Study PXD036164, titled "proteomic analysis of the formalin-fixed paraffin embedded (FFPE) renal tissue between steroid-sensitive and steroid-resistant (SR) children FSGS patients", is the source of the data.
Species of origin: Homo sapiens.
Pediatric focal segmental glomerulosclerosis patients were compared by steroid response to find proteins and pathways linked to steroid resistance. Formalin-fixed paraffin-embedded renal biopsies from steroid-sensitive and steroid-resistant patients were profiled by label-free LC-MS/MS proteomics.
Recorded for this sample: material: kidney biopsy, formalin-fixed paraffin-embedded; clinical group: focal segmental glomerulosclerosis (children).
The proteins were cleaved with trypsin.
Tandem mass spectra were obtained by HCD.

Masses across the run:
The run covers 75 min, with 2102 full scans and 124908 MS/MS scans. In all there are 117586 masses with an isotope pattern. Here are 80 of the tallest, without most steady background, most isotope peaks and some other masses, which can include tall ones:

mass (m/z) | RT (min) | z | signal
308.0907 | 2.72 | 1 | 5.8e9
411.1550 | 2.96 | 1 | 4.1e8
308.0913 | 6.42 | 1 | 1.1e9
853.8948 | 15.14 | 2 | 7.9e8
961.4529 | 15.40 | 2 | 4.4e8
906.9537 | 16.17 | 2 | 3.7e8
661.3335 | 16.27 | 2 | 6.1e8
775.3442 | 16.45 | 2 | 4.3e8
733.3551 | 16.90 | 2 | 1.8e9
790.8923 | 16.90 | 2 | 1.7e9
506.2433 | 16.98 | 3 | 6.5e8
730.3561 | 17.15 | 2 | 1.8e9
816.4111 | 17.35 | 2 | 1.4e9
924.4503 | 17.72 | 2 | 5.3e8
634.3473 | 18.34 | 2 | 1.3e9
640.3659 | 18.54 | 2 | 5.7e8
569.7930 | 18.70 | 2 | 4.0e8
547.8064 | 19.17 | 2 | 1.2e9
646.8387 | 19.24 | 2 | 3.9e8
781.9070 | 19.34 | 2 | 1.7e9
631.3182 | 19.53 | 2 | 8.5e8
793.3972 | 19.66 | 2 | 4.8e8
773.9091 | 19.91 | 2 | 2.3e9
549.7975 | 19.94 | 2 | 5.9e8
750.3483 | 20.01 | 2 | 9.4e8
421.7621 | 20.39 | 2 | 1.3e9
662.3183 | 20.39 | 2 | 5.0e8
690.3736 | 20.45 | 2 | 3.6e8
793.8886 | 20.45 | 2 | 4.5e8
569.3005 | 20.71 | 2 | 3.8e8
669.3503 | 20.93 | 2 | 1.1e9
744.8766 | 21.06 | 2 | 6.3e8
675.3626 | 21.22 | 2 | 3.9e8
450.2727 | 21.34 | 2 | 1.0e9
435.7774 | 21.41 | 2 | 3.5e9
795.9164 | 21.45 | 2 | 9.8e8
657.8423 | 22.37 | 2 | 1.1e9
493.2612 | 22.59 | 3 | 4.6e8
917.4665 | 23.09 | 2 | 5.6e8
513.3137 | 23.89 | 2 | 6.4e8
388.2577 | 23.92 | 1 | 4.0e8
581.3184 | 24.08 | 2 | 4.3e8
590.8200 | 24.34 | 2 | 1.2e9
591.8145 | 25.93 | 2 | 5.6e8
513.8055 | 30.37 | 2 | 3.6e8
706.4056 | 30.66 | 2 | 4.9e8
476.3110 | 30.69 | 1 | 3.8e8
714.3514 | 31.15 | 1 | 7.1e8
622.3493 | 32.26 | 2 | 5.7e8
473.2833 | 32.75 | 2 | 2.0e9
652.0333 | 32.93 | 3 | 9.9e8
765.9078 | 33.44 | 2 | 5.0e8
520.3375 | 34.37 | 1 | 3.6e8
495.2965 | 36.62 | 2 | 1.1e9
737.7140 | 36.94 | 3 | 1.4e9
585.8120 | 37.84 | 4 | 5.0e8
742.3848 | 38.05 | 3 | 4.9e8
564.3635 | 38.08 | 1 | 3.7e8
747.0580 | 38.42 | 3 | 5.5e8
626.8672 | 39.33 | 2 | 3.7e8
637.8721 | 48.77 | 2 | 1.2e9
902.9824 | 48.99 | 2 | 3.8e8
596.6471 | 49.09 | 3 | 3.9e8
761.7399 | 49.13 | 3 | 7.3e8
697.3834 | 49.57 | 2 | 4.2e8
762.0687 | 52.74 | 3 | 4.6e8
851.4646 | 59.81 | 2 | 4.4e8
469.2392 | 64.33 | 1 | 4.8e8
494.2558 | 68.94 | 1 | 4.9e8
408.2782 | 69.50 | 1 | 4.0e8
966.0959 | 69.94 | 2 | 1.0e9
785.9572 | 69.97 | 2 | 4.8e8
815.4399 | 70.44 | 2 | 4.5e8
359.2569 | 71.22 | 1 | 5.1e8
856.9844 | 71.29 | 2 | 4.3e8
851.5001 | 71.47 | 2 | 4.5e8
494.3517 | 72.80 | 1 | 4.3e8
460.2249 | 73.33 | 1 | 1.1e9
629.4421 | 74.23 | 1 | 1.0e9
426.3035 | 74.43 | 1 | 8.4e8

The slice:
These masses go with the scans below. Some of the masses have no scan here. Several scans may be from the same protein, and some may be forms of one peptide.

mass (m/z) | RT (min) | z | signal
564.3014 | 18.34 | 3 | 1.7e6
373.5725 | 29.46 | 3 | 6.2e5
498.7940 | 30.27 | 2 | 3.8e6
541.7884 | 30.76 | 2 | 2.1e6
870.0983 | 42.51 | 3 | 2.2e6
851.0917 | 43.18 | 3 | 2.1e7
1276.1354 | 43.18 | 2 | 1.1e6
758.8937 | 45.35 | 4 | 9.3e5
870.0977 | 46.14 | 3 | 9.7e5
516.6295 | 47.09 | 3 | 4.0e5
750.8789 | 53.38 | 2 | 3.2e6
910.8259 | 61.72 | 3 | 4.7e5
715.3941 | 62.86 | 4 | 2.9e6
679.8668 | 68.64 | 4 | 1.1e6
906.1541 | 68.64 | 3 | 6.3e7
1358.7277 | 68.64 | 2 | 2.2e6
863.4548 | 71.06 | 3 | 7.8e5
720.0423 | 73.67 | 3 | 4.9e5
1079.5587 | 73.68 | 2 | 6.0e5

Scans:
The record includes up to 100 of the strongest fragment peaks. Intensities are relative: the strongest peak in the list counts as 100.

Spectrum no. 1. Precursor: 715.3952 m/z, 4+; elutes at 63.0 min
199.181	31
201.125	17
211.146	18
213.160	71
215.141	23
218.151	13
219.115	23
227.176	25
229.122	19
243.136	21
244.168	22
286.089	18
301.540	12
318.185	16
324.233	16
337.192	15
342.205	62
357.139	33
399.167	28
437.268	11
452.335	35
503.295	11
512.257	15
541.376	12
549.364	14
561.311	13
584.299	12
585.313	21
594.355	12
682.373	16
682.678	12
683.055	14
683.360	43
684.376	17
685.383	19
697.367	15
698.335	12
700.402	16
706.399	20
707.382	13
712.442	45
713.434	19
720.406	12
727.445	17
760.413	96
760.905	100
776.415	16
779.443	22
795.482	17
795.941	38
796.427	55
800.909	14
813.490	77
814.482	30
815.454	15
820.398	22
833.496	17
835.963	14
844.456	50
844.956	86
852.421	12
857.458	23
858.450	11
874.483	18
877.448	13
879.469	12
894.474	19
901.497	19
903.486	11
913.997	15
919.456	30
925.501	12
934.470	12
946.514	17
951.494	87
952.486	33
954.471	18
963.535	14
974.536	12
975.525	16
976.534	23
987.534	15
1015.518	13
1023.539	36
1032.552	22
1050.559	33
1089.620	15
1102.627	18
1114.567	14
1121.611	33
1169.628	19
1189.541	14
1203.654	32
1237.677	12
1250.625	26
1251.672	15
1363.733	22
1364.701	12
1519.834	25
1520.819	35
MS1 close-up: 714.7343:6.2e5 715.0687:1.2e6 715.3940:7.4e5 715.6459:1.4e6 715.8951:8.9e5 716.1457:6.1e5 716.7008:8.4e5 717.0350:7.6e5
Peak annotations: 218.151 is b4-NH3^2+ | 324.233 is int PLL | 342.205 is int VIE | 357.139 is int PGSD | 561.311 is y11^2+ | 585.313 is b11^2+ | 594.355 is y5 | 682.373 is y13^2+ | 682.678 is y21^3+ | 712.442 is b6 | 760.413 is y15^2+ | 779.443 is y7 | 795.482 is b7-H2O | 795.941 is y16^2+ | 796.427 is b16-NH3^2+ | 813.490 is b7 | 877.448 is y8-NH3 | 894.474 is y8 | 934.470 is y9-NH3 | 951.494 is y9 | 974.536 is b20-NH3^2+ | 1023.539 is y21^2+ | 1032.552 is y10-H2O | 1050.559 is y10 | 1121.611 is y11 | 1169.628 is b11 | 1250.625 is y12 | 1251.672 is b12-NH3 | 1363.733 is y13 | 1519.834 is y15
Best match: KPLLPYTPGSDVAGVIEAVGDNASAFK(+14.02)K [35%]
Source protein: Quinone oxidoreductase (CRYZ, Q08257), if the peptide is right

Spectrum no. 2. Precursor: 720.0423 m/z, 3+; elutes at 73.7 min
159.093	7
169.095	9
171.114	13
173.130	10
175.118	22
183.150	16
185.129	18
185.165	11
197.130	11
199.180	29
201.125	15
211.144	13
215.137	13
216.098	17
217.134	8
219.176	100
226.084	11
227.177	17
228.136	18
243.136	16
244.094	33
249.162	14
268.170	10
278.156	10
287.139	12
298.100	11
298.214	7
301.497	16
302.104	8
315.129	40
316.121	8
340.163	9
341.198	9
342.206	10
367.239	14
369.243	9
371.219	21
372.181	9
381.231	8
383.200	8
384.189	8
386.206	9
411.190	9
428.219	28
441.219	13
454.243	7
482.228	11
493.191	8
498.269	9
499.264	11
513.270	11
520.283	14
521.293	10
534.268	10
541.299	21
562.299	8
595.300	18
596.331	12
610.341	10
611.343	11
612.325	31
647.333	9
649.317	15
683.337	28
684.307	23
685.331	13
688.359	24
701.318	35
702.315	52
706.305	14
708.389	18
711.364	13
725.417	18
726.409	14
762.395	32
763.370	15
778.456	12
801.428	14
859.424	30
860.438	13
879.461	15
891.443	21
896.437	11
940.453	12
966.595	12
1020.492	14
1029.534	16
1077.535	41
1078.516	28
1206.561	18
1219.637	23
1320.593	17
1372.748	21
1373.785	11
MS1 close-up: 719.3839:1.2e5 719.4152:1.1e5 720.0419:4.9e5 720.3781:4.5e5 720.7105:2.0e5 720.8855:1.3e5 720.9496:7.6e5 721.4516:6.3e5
Peak annotations: 216.098 is a2 | 226.084 is b2-H2O | 244.094 is b2 | 278.156 is y2 | 287.139 is a3 | 298.100 is b3-NH3 | 298.214 is int ALI | 315.129 is b3 | 411.190 is b4-NH3 | 428.219 is b4 | 520.283 is y4 | 541.299 is b5 | 595.300 is b6-NH3 | 612.325 is b6 | 649.317 is y5 | 708.389 is b7-NH3 | 725.417 is b7 | 762.395 is y6 | 891.443 is y7 | 1020.492 is y8 | 1206.561 is y10 | 1320.593 is y11
Best match: NEALIALLNEGEELEELMK [99%]
Source protein: Plastin-1 (PLS1, Q14651)

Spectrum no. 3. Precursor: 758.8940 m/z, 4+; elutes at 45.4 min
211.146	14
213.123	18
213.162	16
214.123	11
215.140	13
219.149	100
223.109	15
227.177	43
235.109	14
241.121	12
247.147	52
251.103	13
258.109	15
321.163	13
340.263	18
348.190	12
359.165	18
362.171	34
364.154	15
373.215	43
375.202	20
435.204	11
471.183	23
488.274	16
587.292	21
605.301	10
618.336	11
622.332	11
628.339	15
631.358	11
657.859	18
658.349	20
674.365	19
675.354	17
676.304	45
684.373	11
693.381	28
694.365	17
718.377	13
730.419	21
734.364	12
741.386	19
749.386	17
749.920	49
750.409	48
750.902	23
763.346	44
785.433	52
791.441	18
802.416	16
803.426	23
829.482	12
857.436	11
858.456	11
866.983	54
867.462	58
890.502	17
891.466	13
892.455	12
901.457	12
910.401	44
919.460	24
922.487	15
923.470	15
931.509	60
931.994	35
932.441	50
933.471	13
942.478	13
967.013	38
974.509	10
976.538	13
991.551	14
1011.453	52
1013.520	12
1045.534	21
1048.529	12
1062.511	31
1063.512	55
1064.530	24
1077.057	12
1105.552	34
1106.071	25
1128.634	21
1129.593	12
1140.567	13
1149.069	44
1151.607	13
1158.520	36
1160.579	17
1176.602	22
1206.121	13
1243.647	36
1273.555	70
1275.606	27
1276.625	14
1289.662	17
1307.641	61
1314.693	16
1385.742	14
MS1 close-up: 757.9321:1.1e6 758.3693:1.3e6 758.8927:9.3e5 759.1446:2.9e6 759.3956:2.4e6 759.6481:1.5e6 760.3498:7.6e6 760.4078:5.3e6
Peak annotations: 219.149 is a2 | 247.147 is b2 | 258.109 is int AAD | 348.190 is b3 | 373.215 is y3 | 605.301 is b6-H2O | 622.332 is y10^2+ | 657.859 is y11^2+ | 684.373 is y12-H2O^2+ | 693.381 is y12^2+ | 718.377 is y19^3+ | 749.920 is y13^2+ | 785.433 is y14^2+ | 858.456 is y15-NH3^2+ | 866.983 is y15^2+ | 919.460 is b10-H2O | 922.487 is y16-H2O^2+ | 967.013 is y17^2+ | 1048.529 is y18^2+ | 1077.057 is y19^2+ | 1105.552 is y20^2+ | 1128.634 is y9 | 1140.567 is y21-NH3^2+ | 1149.069 is y21^2+ | 1243.647 is y10 | 1314.693 is y11 | 1385.742 is y12
Best match: VFTSSTISGGYAEYALAADHTVYK(+14.02)LPEK [75%]
Source protein: Quinone oxidoreductase (CRYZ, Q08257), if the peptide is right

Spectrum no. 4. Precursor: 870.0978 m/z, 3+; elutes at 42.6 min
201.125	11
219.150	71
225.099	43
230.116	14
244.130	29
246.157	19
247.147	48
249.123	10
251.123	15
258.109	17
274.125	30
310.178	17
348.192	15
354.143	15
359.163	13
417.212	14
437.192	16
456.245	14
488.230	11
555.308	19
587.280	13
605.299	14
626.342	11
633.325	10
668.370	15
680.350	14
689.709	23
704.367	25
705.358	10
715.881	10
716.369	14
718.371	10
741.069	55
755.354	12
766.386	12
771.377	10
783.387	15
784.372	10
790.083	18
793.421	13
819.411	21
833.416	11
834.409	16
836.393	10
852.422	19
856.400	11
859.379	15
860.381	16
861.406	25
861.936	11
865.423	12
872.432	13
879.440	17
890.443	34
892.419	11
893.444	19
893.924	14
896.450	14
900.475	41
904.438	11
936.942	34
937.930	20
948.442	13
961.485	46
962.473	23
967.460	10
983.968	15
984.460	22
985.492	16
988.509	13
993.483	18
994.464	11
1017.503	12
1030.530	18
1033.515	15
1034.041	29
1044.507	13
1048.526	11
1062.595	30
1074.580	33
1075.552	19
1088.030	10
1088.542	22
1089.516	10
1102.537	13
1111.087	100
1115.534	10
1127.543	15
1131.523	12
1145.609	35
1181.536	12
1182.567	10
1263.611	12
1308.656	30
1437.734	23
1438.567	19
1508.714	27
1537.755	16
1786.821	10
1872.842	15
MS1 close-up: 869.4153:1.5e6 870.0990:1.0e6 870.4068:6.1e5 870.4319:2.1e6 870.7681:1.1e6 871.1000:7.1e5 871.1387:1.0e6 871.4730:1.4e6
Peak annotations: 219.150 is a2 | 247.147 is b2 | 258.109 is int AAD | 310.178 is y2 | 348.192 is b3 | 417.212 is b4-H2O | 605.299 is b6-H2O | 704.367 is y5 | 718.371 is b7-H2O | 819.411 is y6 | 836.393 is y14^2+ | 856.400 is y15-NH3^2+ | 872.432 is y7-H2O | 890.443 is y7 | 936.942 is y17^2+ | 961.485 is y8 | 984.460 is y18-H2O^2+ | 993.483 is y18^2+ | 1145.609 is y10 | 1308.656 is y11 | 1508.714 is y13 | 1872.842 is y17
Best match: VFTSSTISGGYAEYALAADH(+57.02)TVYK [70%]
Source protein: Quinone oxidoreductase (CRYZ, Q08257), if the peptide is right

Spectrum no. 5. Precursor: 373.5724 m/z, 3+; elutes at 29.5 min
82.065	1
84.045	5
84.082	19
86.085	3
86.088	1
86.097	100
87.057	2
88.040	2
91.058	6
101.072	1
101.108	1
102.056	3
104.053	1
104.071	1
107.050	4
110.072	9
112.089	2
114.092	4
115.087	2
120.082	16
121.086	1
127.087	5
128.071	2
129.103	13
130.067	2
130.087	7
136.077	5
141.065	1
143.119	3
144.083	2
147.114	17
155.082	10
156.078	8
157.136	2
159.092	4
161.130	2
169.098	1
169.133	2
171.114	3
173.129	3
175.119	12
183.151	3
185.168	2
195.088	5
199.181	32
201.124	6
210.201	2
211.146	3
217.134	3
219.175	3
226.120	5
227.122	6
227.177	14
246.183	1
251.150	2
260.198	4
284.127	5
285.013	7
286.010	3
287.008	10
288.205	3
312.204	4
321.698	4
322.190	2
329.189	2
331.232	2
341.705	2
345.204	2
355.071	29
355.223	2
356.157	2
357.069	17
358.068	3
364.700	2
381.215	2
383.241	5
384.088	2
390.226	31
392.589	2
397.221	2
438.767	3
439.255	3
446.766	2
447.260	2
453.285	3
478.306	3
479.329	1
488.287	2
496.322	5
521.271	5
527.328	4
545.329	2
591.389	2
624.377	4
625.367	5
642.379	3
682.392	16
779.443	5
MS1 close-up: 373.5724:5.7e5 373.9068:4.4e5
Peak annotations: 84.082 is imm K-NH3 | 86.097 is imm L/I | 101.108 is imm K | 110.072 is imm H | 129.103 is y1-H2O | 130.087 is y1-NH3 | 147.114 is y1 | 199.181 is a2 | 227.177 is b2 | 321.698 is y5^2+ | 381.215 is y6-H2O^2+ | 390.226 is y6^2+ | 446.766 is y7^2+ | 624.377 is y5-H2O | 625.367 is y5-NH3 | 642.379 is y5 | 779.443 is y6
Best match: LLIHLPLD(+57.02)K [25%]; alternatively LLIH(+57.02)LPLDK [10%]
Source protein: Protein furry homolog-like (FRYL, O94915), if the peptide is right

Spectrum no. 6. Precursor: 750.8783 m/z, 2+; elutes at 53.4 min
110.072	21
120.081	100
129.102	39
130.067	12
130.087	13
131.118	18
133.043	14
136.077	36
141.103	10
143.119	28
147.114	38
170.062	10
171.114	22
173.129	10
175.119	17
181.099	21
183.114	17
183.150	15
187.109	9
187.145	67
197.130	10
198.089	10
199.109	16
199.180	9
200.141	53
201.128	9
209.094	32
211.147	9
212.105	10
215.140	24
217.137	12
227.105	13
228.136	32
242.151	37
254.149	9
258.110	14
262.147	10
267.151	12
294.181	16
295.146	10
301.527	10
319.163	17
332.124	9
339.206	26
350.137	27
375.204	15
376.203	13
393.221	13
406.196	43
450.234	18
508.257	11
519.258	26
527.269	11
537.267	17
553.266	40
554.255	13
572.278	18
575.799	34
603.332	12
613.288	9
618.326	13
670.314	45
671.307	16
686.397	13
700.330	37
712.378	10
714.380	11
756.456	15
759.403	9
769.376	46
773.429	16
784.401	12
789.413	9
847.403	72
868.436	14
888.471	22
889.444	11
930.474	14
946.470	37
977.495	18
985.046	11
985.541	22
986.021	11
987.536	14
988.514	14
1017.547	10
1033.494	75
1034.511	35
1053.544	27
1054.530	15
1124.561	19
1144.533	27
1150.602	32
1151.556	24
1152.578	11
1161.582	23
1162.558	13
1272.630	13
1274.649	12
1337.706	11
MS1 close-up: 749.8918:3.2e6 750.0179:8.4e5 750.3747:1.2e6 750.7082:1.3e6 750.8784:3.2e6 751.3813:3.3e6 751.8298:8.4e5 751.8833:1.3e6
Peak annotations: 120.081 is imm F | 129.102 is y1-H2O | 130.087 is y1-NH3 | 147.114 is y1 | 199.109 is a2 | 209.094 is b2-H2O | 227.105 is b2 | 319.163 is y3 | 339.206 is int PIQ | 406.196 is y4 | 450.234 is b4-H2O | 508.257 is y9-H2O^2+ | 537.267 is b5-H2O | 553.266 is y5 | 572.278 is y10-H2O^2+ | 700.330 is y6 | 784.401 is b7-NH3 | 847.403 is y7 | 930.474 is b8-H2O | 946.470 is y8 | 1033.494 is y9 | 1144.533 is y10-NH3 | 1274.649 is y11
Best match: EPIQSVFFFSGDK [99%]
Source protein: Vitronectin (VTN, P04004)

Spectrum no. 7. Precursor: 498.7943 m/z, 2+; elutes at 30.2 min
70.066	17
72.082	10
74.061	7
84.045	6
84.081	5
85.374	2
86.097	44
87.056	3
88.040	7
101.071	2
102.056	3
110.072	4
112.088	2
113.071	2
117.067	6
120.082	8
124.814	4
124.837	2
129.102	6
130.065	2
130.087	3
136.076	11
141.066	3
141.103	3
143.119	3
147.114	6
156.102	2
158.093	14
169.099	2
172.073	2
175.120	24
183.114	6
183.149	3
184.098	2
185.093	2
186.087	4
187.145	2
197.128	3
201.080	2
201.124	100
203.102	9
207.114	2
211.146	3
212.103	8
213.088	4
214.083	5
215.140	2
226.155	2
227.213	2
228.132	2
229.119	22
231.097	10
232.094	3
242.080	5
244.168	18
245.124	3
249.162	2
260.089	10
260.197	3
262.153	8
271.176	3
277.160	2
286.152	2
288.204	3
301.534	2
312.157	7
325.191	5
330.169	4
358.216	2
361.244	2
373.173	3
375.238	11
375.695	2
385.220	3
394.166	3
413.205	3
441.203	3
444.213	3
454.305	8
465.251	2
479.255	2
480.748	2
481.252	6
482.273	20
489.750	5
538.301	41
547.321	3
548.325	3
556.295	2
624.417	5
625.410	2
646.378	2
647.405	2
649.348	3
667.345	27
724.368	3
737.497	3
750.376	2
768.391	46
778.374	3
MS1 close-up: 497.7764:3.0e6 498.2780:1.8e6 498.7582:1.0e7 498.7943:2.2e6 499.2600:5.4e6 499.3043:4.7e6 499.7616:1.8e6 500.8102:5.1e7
Peak annotations: 70.066 is imm P | 72.082 is imm V | 84.081 is imm K-NH3 | 86.097 is imm L/I | 88.040 is imm D | 117.067 is a1 | 129.102 is y1-H2O | 130.087 is y1-NH3 | 147.114 is y1 | 226.155 is y2-H2O | 232.094 is a2 | 242.080 is b2-H2O | 244.168 is y2 | 260.089 is b2 | 373.173 is b3 | 444.213 is b4 | 454.305 is y4 | 624.417 is y6 | 737.497 is y7
Best match: (+57.02)-SDIAVPIPK [60%]; alternatively SD(+57.02)IAVPIPK [10%]
Source protein: Quinone oxidoreductase (CRYZ, Q08257), if the peptide is right

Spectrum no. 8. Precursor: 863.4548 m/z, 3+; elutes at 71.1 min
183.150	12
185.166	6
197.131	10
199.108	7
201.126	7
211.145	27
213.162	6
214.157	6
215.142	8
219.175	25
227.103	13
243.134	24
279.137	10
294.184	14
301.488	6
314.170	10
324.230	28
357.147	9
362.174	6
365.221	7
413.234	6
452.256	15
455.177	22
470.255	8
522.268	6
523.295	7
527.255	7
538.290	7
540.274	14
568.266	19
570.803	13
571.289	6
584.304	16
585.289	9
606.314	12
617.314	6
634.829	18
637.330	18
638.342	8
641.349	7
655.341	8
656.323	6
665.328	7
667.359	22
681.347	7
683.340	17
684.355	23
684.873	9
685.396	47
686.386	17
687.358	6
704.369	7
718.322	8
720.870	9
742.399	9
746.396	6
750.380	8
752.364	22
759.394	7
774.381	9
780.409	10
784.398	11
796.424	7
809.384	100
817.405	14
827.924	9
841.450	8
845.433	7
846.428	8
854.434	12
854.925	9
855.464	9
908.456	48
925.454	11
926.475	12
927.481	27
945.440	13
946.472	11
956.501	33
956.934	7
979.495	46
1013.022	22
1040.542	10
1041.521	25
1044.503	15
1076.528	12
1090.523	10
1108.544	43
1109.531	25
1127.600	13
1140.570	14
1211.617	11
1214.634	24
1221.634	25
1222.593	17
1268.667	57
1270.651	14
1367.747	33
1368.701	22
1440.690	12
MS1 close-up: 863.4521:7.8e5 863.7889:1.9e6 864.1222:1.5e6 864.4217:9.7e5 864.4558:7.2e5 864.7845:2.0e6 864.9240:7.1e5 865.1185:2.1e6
Peak annotations: 183.150 is a2 | 211.145 is b2 | 294.184 is y2 | 324.230 is b3 | 362.174 is int PYT | 365.221 is y3 | 452.256 is y4 | 523.295 is y5 | 637.330 is y6 | 685.396 is b6 | 752.364 is y7 | 809.384 is y8 | 908.456 is y9 | 979.495 is y10 | 1041.521 is b10 | 1090.523 is y11-H2O | 1108.544 is y11 | 1211.617 is b12 | 1221.634 is y12 | 1268.667 is b13 | 1367.747 is b14
Best match: PLLPYTPGSDVAGVIEAVGDNASAFK [99%]
Source protein: Quinone oxidoreductase (CRYZ, Q08257)

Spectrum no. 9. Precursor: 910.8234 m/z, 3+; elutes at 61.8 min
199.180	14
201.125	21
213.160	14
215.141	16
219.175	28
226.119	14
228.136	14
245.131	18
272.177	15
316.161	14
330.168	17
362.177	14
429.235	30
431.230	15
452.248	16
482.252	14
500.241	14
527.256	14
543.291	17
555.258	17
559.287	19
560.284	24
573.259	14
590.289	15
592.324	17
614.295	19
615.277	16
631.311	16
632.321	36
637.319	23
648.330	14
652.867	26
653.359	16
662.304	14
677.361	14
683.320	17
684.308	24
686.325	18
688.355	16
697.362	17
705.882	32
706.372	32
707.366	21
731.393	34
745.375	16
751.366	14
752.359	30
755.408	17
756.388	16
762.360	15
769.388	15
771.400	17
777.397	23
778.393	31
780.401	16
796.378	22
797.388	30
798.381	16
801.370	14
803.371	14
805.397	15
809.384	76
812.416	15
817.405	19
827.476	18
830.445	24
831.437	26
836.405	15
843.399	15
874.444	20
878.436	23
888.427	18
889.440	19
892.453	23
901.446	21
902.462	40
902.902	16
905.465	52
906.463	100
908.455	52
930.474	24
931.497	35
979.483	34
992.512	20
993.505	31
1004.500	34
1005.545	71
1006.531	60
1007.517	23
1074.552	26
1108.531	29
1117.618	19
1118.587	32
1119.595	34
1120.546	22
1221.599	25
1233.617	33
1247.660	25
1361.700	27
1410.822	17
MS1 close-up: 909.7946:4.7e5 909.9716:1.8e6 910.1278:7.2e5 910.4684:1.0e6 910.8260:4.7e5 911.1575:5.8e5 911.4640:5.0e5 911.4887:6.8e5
Peak annotations: 452.248 is y4 | 592.324 is b11^2+ | 637.319 is y6 | 677.361 is b13^2+ | 697.362 is b14-NH3^2+ | 705.882 is b14^2+ | 752.359 is y7 | 755.408 is b15^2+ | 809.384 is y8 | 908.455 is y9 | 979.483 is y10 | 1108.531 is y11 | 1221.599 is y12
Best match: K(+14.02)PLLPYTPGSDVAGVIEAVGDNASAFK [25%]; alternatively KPLLPYTPGSD(+14.02)VAGVIEAVGDNASAFK [5%]
Source protein: Quinone oxidoreductase (CRYZ, Q08257), if the peptide is right

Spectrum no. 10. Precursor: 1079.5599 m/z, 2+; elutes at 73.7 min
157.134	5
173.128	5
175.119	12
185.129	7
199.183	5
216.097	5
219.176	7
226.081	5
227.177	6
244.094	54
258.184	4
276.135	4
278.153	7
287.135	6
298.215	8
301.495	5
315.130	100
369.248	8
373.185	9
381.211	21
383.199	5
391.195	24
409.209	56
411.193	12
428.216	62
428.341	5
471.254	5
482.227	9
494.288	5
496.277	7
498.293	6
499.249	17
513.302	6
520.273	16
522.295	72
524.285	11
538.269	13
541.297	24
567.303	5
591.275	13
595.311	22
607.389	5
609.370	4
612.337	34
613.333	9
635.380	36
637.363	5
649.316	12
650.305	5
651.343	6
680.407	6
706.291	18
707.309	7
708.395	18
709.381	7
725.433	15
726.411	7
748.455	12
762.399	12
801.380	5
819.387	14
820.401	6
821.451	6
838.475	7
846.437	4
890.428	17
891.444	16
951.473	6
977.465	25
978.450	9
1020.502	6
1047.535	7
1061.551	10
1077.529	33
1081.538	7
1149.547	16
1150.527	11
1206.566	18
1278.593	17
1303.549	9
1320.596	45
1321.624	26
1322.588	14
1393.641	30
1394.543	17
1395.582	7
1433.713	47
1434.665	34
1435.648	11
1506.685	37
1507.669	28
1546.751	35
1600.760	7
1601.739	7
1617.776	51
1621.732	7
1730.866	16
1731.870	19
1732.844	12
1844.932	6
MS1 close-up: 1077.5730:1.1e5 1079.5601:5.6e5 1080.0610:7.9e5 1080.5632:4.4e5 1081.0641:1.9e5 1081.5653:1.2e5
Same neutral mass as scan 2, in a different charge state and at about the same time. The peaks in common include scan 2's y2, y4, y5, y6, y7, y8, y10 and y11.
Peak annotations: 157.134 is int AL-CO | 185.129 is int AL | 216.097 is a2 | 226.081 is b2-H2O | 227.177 is int LI | 244.094 is b2 | 278.153 is y2 | 287.135 is a3 | 298.215 is int ALI | 315.130 is b3 | 369.248 is int ALIA | 411.193 is b4-NH3 | 428.216 is b4 | 513.302 is a5 | 520.273 is y4 | 541.297 is b5 | 595.311 is b6-NH3 | 612.337 is b6 | 649.316 is y5 | 708.395 is b7-NH3 | 725.433 is b7 | 762.399 is y6 | 891.444 is y7 | 1020.502 is y8 | 1077.529 is y9 | 1206.566 is y10 | 1303.549 is y11-NH3 | 1320.596 is y11 | 1546.751 is y13 | 1600.760 is y14-NH3 | 1617.776 is y14 | 1730.866 is y15 | 1731.870 is y15 isotope
Best match: NEALIALLNEGEELEELMK [99%]
Source protein: Plastin-1 (PLS1, Q14651)

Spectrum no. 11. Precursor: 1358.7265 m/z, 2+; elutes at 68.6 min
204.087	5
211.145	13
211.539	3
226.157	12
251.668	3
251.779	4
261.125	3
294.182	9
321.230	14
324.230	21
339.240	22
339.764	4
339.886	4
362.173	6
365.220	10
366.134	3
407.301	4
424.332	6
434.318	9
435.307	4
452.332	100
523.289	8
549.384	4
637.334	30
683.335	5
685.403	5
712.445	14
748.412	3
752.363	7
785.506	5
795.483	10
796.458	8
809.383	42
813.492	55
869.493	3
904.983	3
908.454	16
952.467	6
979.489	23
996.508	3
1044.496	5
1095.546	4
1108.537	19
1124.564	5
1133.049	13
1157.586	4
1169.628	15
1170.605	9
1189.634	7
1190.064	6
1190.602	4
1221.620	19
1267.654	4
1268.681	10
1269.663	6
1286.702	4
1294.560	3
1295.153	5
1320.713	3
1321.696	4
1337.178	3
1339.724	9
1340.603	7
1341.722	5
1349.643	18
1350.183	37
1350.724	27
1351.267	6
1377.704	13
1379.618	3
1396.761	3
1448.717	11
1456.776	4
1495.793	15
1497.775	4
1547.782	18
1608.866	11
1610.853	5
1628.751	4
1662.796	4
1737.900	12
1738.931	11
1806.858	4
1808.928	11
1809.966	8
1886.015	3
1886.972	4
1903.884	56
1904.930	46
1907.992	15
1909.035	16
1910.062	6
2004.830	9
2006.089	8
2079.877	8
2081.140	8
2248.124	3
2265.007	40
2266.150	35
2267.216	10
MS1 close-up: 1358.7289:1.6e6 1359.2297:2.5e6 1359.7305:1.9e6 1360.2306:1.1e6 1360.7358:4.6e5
Relative to scan 8, this peptide measures about 128.10 Da heavier. The peaks in common include scan 8's y5, y6, y7, y8, y9, y10, y11 and y12. Shifted by that mass: that scan's b2 to 339.240 (b3 here), b3 to 452.332 (b4 here), b6 to 813.492 (b7 here), b10 to 1169.628 (b11 here), b12 to 1339.724 (b13 here).
Peak annotations: 211.145 is int PL | 226.157 is b2 | 261.125 is int PY | 294.182 is y2 | 321.230 is b3-H2O | 324.230 is int PLL | 339.240 is b3 | 362.173 is int PYT | 365.220 is y3 | 424.332 is a4 | 434.318 is b4-H2O | 435.307 is b4-NH3 | 452.332 is b4 | 523.289 is y5 | 549.384 is b5 | 637.334 is y6 | 712.445 is b6 | 748.412 is b15^2+ | 752.363 is y7 | 795.483 is b7-H2O | 796.458 is b7-NH3 | 809.383 is y8 | 813.492 is b7 | 869.493 is b17^2+ | 904.983 is b18^2+ | 908.454 is y9 | 952.467 is y20^2+ | 979.489 is y10 | 1108.537 is y11 | 1124.564 is b23-NH3^2+ | 1133.049 is y23^2+ | 1169.628 is b11 | 1221.620 is y12 | 1268.681 is b12 | 1321.696 is b13-H2O | 1339.724 is b13 | 1350.183 is precursor-NH3^2+ | 1377.704 is y14 | 1396.761 is b14 | 1448.717 is y15 | 2248.124 is b23-NH3
Best match: KPLLPYTPGSDVAGVIEAVGDNASAFK [90%]; alternatively PKLLPYTPGSDVAGVIEAVGDNASAFK [5%]
Source protein: Quinone oxidoreductase (CRYZ, Q08257)

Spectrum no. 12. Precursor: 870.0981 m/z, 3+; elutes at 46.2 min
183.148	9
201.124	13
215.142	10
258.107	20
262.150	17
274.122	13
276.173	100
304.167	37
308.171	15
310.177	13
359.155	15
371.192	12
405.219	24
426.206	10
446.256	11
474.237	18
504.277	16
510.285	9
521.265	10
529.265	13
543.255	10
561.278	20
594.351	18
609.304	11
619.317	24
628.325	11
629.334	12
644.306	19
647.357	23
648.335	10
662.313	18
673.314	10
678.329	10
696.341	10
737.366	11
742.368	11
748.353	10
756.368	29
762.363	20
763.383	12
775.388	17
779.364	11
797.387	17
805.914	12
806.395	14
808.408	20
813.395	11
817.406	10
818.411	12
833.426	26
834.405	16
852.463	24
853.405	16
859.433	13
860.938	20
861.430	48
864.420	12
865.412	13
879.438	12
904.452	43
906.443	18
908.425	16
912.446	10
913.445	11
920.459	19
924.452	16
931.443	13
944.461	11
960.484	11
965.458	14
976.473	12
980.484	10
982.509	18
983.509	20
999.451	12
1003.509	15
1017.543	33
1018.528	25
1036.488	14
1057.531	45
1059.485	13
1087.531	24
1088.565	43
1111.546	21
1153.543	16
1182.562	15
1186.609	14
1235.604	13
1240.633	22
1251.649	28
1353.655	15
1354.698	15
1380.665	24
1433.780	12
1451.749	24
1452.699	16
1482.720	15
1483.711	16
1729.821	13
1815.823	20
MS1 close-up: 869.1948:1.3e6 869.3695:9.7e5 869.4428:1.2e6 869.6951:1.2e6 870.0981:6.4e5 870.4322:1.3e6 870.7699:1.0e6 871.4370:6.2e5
Peak annotations: 258.107 is int AAD | 276.173 is a2 | 304.167 is b2 | 310.177 is y2 | 371.192 is int LAAD | 405.219 is b3 | 474.237 is b4-H2O | 510.285 is y4 | 561.278 is b5-H2O | 629.334 is y5-H2O | 647.357 is y5 | 662.313 is b6-H2O | 775.388 is b7-H2O | 833.426 is y7 | 864.420 is precursor-NH3^3+ | 904.452 is y8 | 908.425 is y17^2+ | 976.473 is b10-H2O | 1017.543 is y9 | 1088.565 is y10 | 1251.649 is y11 | 1380.665 is y12 | 1815.823 is y17
Best match: (+57.02)-VFTSSTISGGYAEYALAADHTVYK [75%]
Source protein: Quinone oxidoreductase (CRYZ, Q08257), if the peptide is right

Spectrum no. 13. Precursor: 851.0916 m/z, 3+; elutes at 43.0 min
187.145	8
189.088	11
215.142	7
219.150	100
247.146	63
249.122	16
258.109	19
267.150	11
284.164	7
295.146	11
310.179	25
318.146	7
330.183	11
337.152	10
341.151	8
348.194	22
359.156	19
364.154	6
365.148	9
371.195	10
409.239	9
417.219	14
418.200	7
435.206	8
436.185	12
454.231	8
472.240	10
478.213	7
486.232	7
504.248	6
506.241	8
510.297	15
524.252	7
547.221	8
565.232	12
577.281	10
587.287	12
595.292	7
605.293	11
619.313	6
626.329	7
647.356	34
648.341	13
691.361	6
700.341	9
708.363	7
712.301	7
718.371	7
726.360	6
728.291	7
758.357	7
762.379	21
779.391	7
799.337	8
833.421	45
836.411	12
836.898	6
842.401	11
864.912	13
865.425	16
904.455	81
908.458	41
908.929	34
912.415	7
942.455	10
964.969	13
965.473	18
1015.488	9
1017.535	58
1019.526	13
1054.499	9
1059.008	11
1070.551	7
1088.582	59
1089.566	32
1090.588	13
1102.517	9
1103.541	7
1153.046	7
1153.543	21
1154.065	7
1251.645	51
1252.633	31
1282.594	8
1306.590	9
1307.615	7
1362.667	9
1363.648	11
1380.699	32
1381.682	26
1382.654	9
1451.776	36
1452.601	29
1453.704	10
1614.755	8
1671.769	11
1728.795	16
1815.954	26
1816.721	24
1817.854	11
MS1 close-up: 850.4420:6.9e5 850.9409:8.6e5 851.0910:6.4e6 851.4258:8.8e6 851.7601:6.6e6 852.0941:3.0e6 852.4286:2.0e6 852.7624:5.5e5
Peak annotations: 189.088 is int TS | 219.150 is a2 | 247.146 is b2 | 249.122 is int FT | 258.109 is int AAD | 310.179 is y2 | 330.183 is b3-H2O | 348.194 is b3 | 364.154 is int YAE | 365.148 is int SGGY | 371.195 is int LAAD | 409.239 is y3 | 417.219 is y7^2+ | 504.248 is b5-H2O | 510.297 is y4 | 605.293 is b6-H2O | 626.329 is y11^2+ | 647.356 is y5 | 718.371 is b7-H2O | 726.360 is y13^2+ | 762.379 is y6 | 833.421 is y7 | 836.411 is y15^2+ | 864.912 is y16^2+ | 904.455 is y8 | 964.969 is y18^2+ | 965.473 is y18^2+ isotope | 1015.488 is y19^2+ | 1017.535 is y9 | 1059.008 is y20^2+ | 1070.551 is y10-H2O | 1088.582 is y10 | 1102.517 is y21^2+ | 1153.046 is y22^2+ | 1153.543 is b12-H2O | 1251.645 is y11 | 1282.594 is b13-H2O | 1362.667 is y12-H2O | 1363.648 is y12-NH3 | 1380.699 is y12 | 1614.755 is y14 | 1671.769 is y15 | 1728.795 is y16
Best match: VFTSSTISGGYAEYALAADHTVYK [99%]
Source protein: Quinone oxidoreductase (CRYZ, Q08257)

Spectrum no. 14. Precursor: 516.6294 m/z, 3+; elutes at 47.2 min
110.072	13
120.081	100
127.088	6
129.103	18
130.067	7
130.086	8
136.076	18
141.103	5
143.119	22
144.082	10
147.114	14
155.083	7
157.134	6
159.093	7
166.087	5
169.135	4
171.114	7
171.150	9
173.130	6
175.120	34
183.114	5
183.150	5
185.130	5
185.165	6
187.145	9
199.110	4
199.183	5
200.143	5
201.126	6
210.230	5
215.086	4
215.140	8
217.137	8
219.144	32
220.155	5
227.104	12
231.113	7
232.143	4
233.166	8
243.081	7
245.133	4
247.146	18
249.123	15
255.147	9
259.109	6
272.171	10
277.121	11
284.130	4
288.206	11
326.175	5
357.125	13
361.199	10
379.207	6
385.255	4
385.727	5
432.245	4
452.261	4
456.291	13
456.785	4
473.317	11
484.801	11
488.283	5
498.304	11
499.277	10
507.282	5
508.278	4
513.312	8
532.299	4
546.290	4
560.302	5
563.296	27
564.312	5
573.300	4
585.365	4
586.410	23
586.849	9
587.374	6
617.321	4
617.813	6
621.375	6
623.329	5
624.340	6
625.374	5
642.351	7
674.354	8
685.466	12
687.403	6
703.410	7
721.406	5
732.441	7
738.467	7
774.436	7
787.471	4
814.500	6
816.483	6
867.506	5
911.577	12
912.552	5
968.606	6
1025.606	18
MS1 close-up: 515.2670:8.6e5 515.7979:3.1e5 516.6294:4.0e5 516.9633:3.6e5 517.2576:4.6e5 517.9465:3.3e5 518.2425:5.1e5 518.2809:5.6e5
Peak annotations: 120.081 is imm F | 175.120 is y1 | 247.146 is b2 | 288.206 is y2 | 326.175 is int PEV | 456.291 is y7^2+ | 473.317 is y3 | 484.801 is y8^2+ | 513.312 is y9^2+ | 586.410 is y4 | 586.849 is y10^2+ | 642.351 is y11-H2O^2+ | 685.466 is y5 | 774.436 is precursor^2+ | 814.500 is y6 | 911.577 is y7 | 968.606 is y8 | 1025.606 is y9
Best match: VFEFGGPEVLK(+57.02)LR [90%]
Source protein: Quinone oxidoreductase (CRYZ, Q08257)

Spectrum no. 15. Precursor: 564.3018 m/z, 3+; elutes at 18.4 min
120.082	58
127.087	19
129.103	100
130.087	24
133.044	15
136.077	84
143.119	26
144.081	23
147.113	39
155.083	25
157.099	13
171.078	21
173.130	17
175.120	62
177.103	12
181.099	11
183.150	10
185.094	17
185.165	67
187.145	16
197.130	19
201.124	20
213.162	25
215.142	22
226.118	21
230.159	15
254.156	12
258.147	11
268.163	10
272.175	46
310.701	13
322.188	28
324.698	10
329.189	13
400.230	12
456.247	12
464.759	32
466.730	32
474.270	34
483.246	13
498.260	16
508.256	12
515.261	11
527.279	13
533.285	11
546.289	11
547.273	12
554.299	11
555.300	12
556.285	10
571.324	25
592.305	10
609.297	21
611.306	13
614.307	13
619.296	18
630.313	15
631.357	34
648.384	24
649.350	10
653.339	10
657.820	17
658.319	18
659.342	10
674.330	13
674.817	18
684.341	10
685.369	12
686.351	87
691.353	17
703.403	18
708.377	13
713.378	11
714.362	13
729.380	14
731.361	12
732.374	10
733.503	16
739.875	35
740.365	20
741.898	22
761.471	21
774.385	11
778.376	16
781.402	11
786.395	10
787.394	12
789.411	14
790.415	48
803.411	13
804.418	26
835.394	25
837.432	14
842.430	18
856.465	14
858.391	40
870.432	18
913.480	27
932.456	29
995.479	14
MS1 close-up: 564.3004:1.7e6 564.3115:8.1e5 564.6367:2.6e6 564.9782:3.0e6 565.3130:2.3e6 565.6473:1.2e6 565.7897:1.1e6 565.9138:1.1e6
Peak annotations: 120.082 is imm F | 175.120 is y1 | 185.165 is a2 | 213.162 is b2 | 483.246 is y3 | 619.296 is y10^2+ | 630.313 is y4 | 653.339 is b12-NH3^2+ | 674.330 is y11-H2O^2+ | 674.817 is y11-NH3^2+ | 729.380 is y5 | 731.361 is y12-NH3^2+ | 739.875 is y12^2+ | 789.411 is y13^2+ | 995.479 is y7
Best match: IVLQNGAHEVFNH(+57.02)R [75%]
Source protein: Quinone oxidoreductase (CRYZ, Q08257), if the peptide is right

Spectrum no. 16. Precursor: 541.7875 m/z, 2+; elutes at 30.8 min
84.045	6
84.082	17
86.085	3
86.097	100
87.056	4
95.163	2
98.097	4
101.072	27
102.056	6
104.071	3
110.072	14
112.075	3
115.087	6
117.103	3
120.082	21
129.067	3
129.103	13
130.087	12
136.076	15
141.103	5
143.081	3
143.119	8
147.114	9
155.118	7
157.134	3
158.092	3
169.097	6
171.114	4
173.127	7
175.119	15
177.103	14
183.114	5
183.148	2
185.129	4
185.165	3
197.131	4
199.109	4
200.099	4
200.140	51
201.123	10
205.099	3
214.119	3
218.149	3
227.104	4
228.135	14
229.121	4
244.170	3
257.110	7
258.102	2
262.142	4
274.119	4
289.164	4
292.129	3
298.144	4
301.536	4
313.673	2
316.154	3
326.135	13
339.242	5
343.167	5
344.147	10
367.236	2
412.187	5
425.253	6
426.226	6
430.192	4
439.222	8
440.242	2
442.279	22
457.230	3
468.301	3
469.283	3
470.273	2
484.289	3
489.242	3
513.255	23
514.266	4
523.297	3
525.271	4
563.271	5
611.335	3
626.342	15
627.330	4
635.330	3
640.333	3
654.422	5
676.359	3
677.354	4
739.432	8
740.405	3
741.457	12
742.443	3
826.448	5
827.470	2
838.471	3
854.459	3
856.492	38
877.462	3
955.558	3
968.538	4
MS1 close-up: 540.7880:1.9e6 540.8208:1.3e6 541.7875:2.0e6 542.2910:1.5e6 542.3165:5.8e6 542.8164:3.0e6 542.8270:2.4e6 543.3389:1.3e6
Peak annotations: -
Best match: no reliable match

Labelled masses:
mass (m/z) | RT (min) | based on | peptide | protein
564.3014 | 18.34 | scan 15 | IVLQNGAHEVFNH(+57.02)R (uncertain) | CRYZ, if the peptide is right
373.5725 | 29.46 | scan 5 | LLIHLPLD(+57.02)K (only a guess) | FRYL, if the peptide is right
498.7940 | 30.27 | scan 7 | (+57.02)-SDIAVPIPK (uncertain) | CRYZ, if the peptide is right
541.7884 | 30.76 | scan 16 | unlabelled | -
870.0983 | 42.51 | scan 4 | VFTSSTISGGYAEYALAADH(+57.02)TVYK (uncertain) | CRYZ, if the peptide is right
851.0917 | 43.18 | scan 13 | VFTSSTISGGYAEYALAADHTVYK | CRYZ
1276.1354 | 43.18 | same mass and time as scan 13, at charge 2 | VFTSSTISGGYAEYALAADHTVYK | CRYZ
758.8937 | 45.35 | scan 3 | VFTSSTISGGYAEYALAADHTVYK(+14.02)LPEK (uncertain) | CRYZ, if the peptide is right
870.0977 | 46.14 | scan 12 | (+57.02)-VFTSSTISGGYAEYALAADHTVYK (uncertain) | CRYZ, if the peptide is right
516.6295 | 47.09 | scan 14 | VFEFGGPEVLK(+57.02)LR | CRYZ
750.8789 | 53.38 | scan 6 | EPIQSVFFFSGDK | VTN
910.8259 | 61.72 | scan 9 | K(+14.02)PLLPYTPGSDVAGVIEAVGDNASAFK (only a guess) | CRYZ, if the peptide is right
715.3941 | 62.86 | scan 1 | KPLLPYTPGSDVAGVIEAVGDNASAFK(+14.02)K (only a guess) | CRYZ, if the peptide is right
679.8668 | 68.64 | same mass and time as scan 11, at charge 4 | KPLLPYTPGSDVAGVIEAVGDNASAFK | CRYZ
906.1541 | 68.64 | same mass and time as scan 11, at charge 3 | KPLLPYTPGSDVAGVIEAVGDNASAFK | CRYZ
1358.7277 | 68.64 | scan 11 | KPLLPYTPGSDVAGVIEAVGDNASAFK | CRYZ
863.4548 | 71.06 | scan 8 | PLLPYTPGSDVAGVIEAVGDNASAFK | CRYZ
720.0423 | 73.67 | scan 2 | NEALIALLNEGEELEELMK | PLS1
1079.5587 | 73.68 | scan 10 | NEALIALLNEGEELEELMK | PLS1

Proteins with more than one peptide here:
- Scans 8, 11, 13 and 14: 4 peptides of Quinone oxidoreductase (CRYZ, Q08257). These scans cover residues 13-25, 62-88 and 93-116 of its 329 residues. Scans 1, 3, 4, 7, 9, 12 and 15 may belong here too.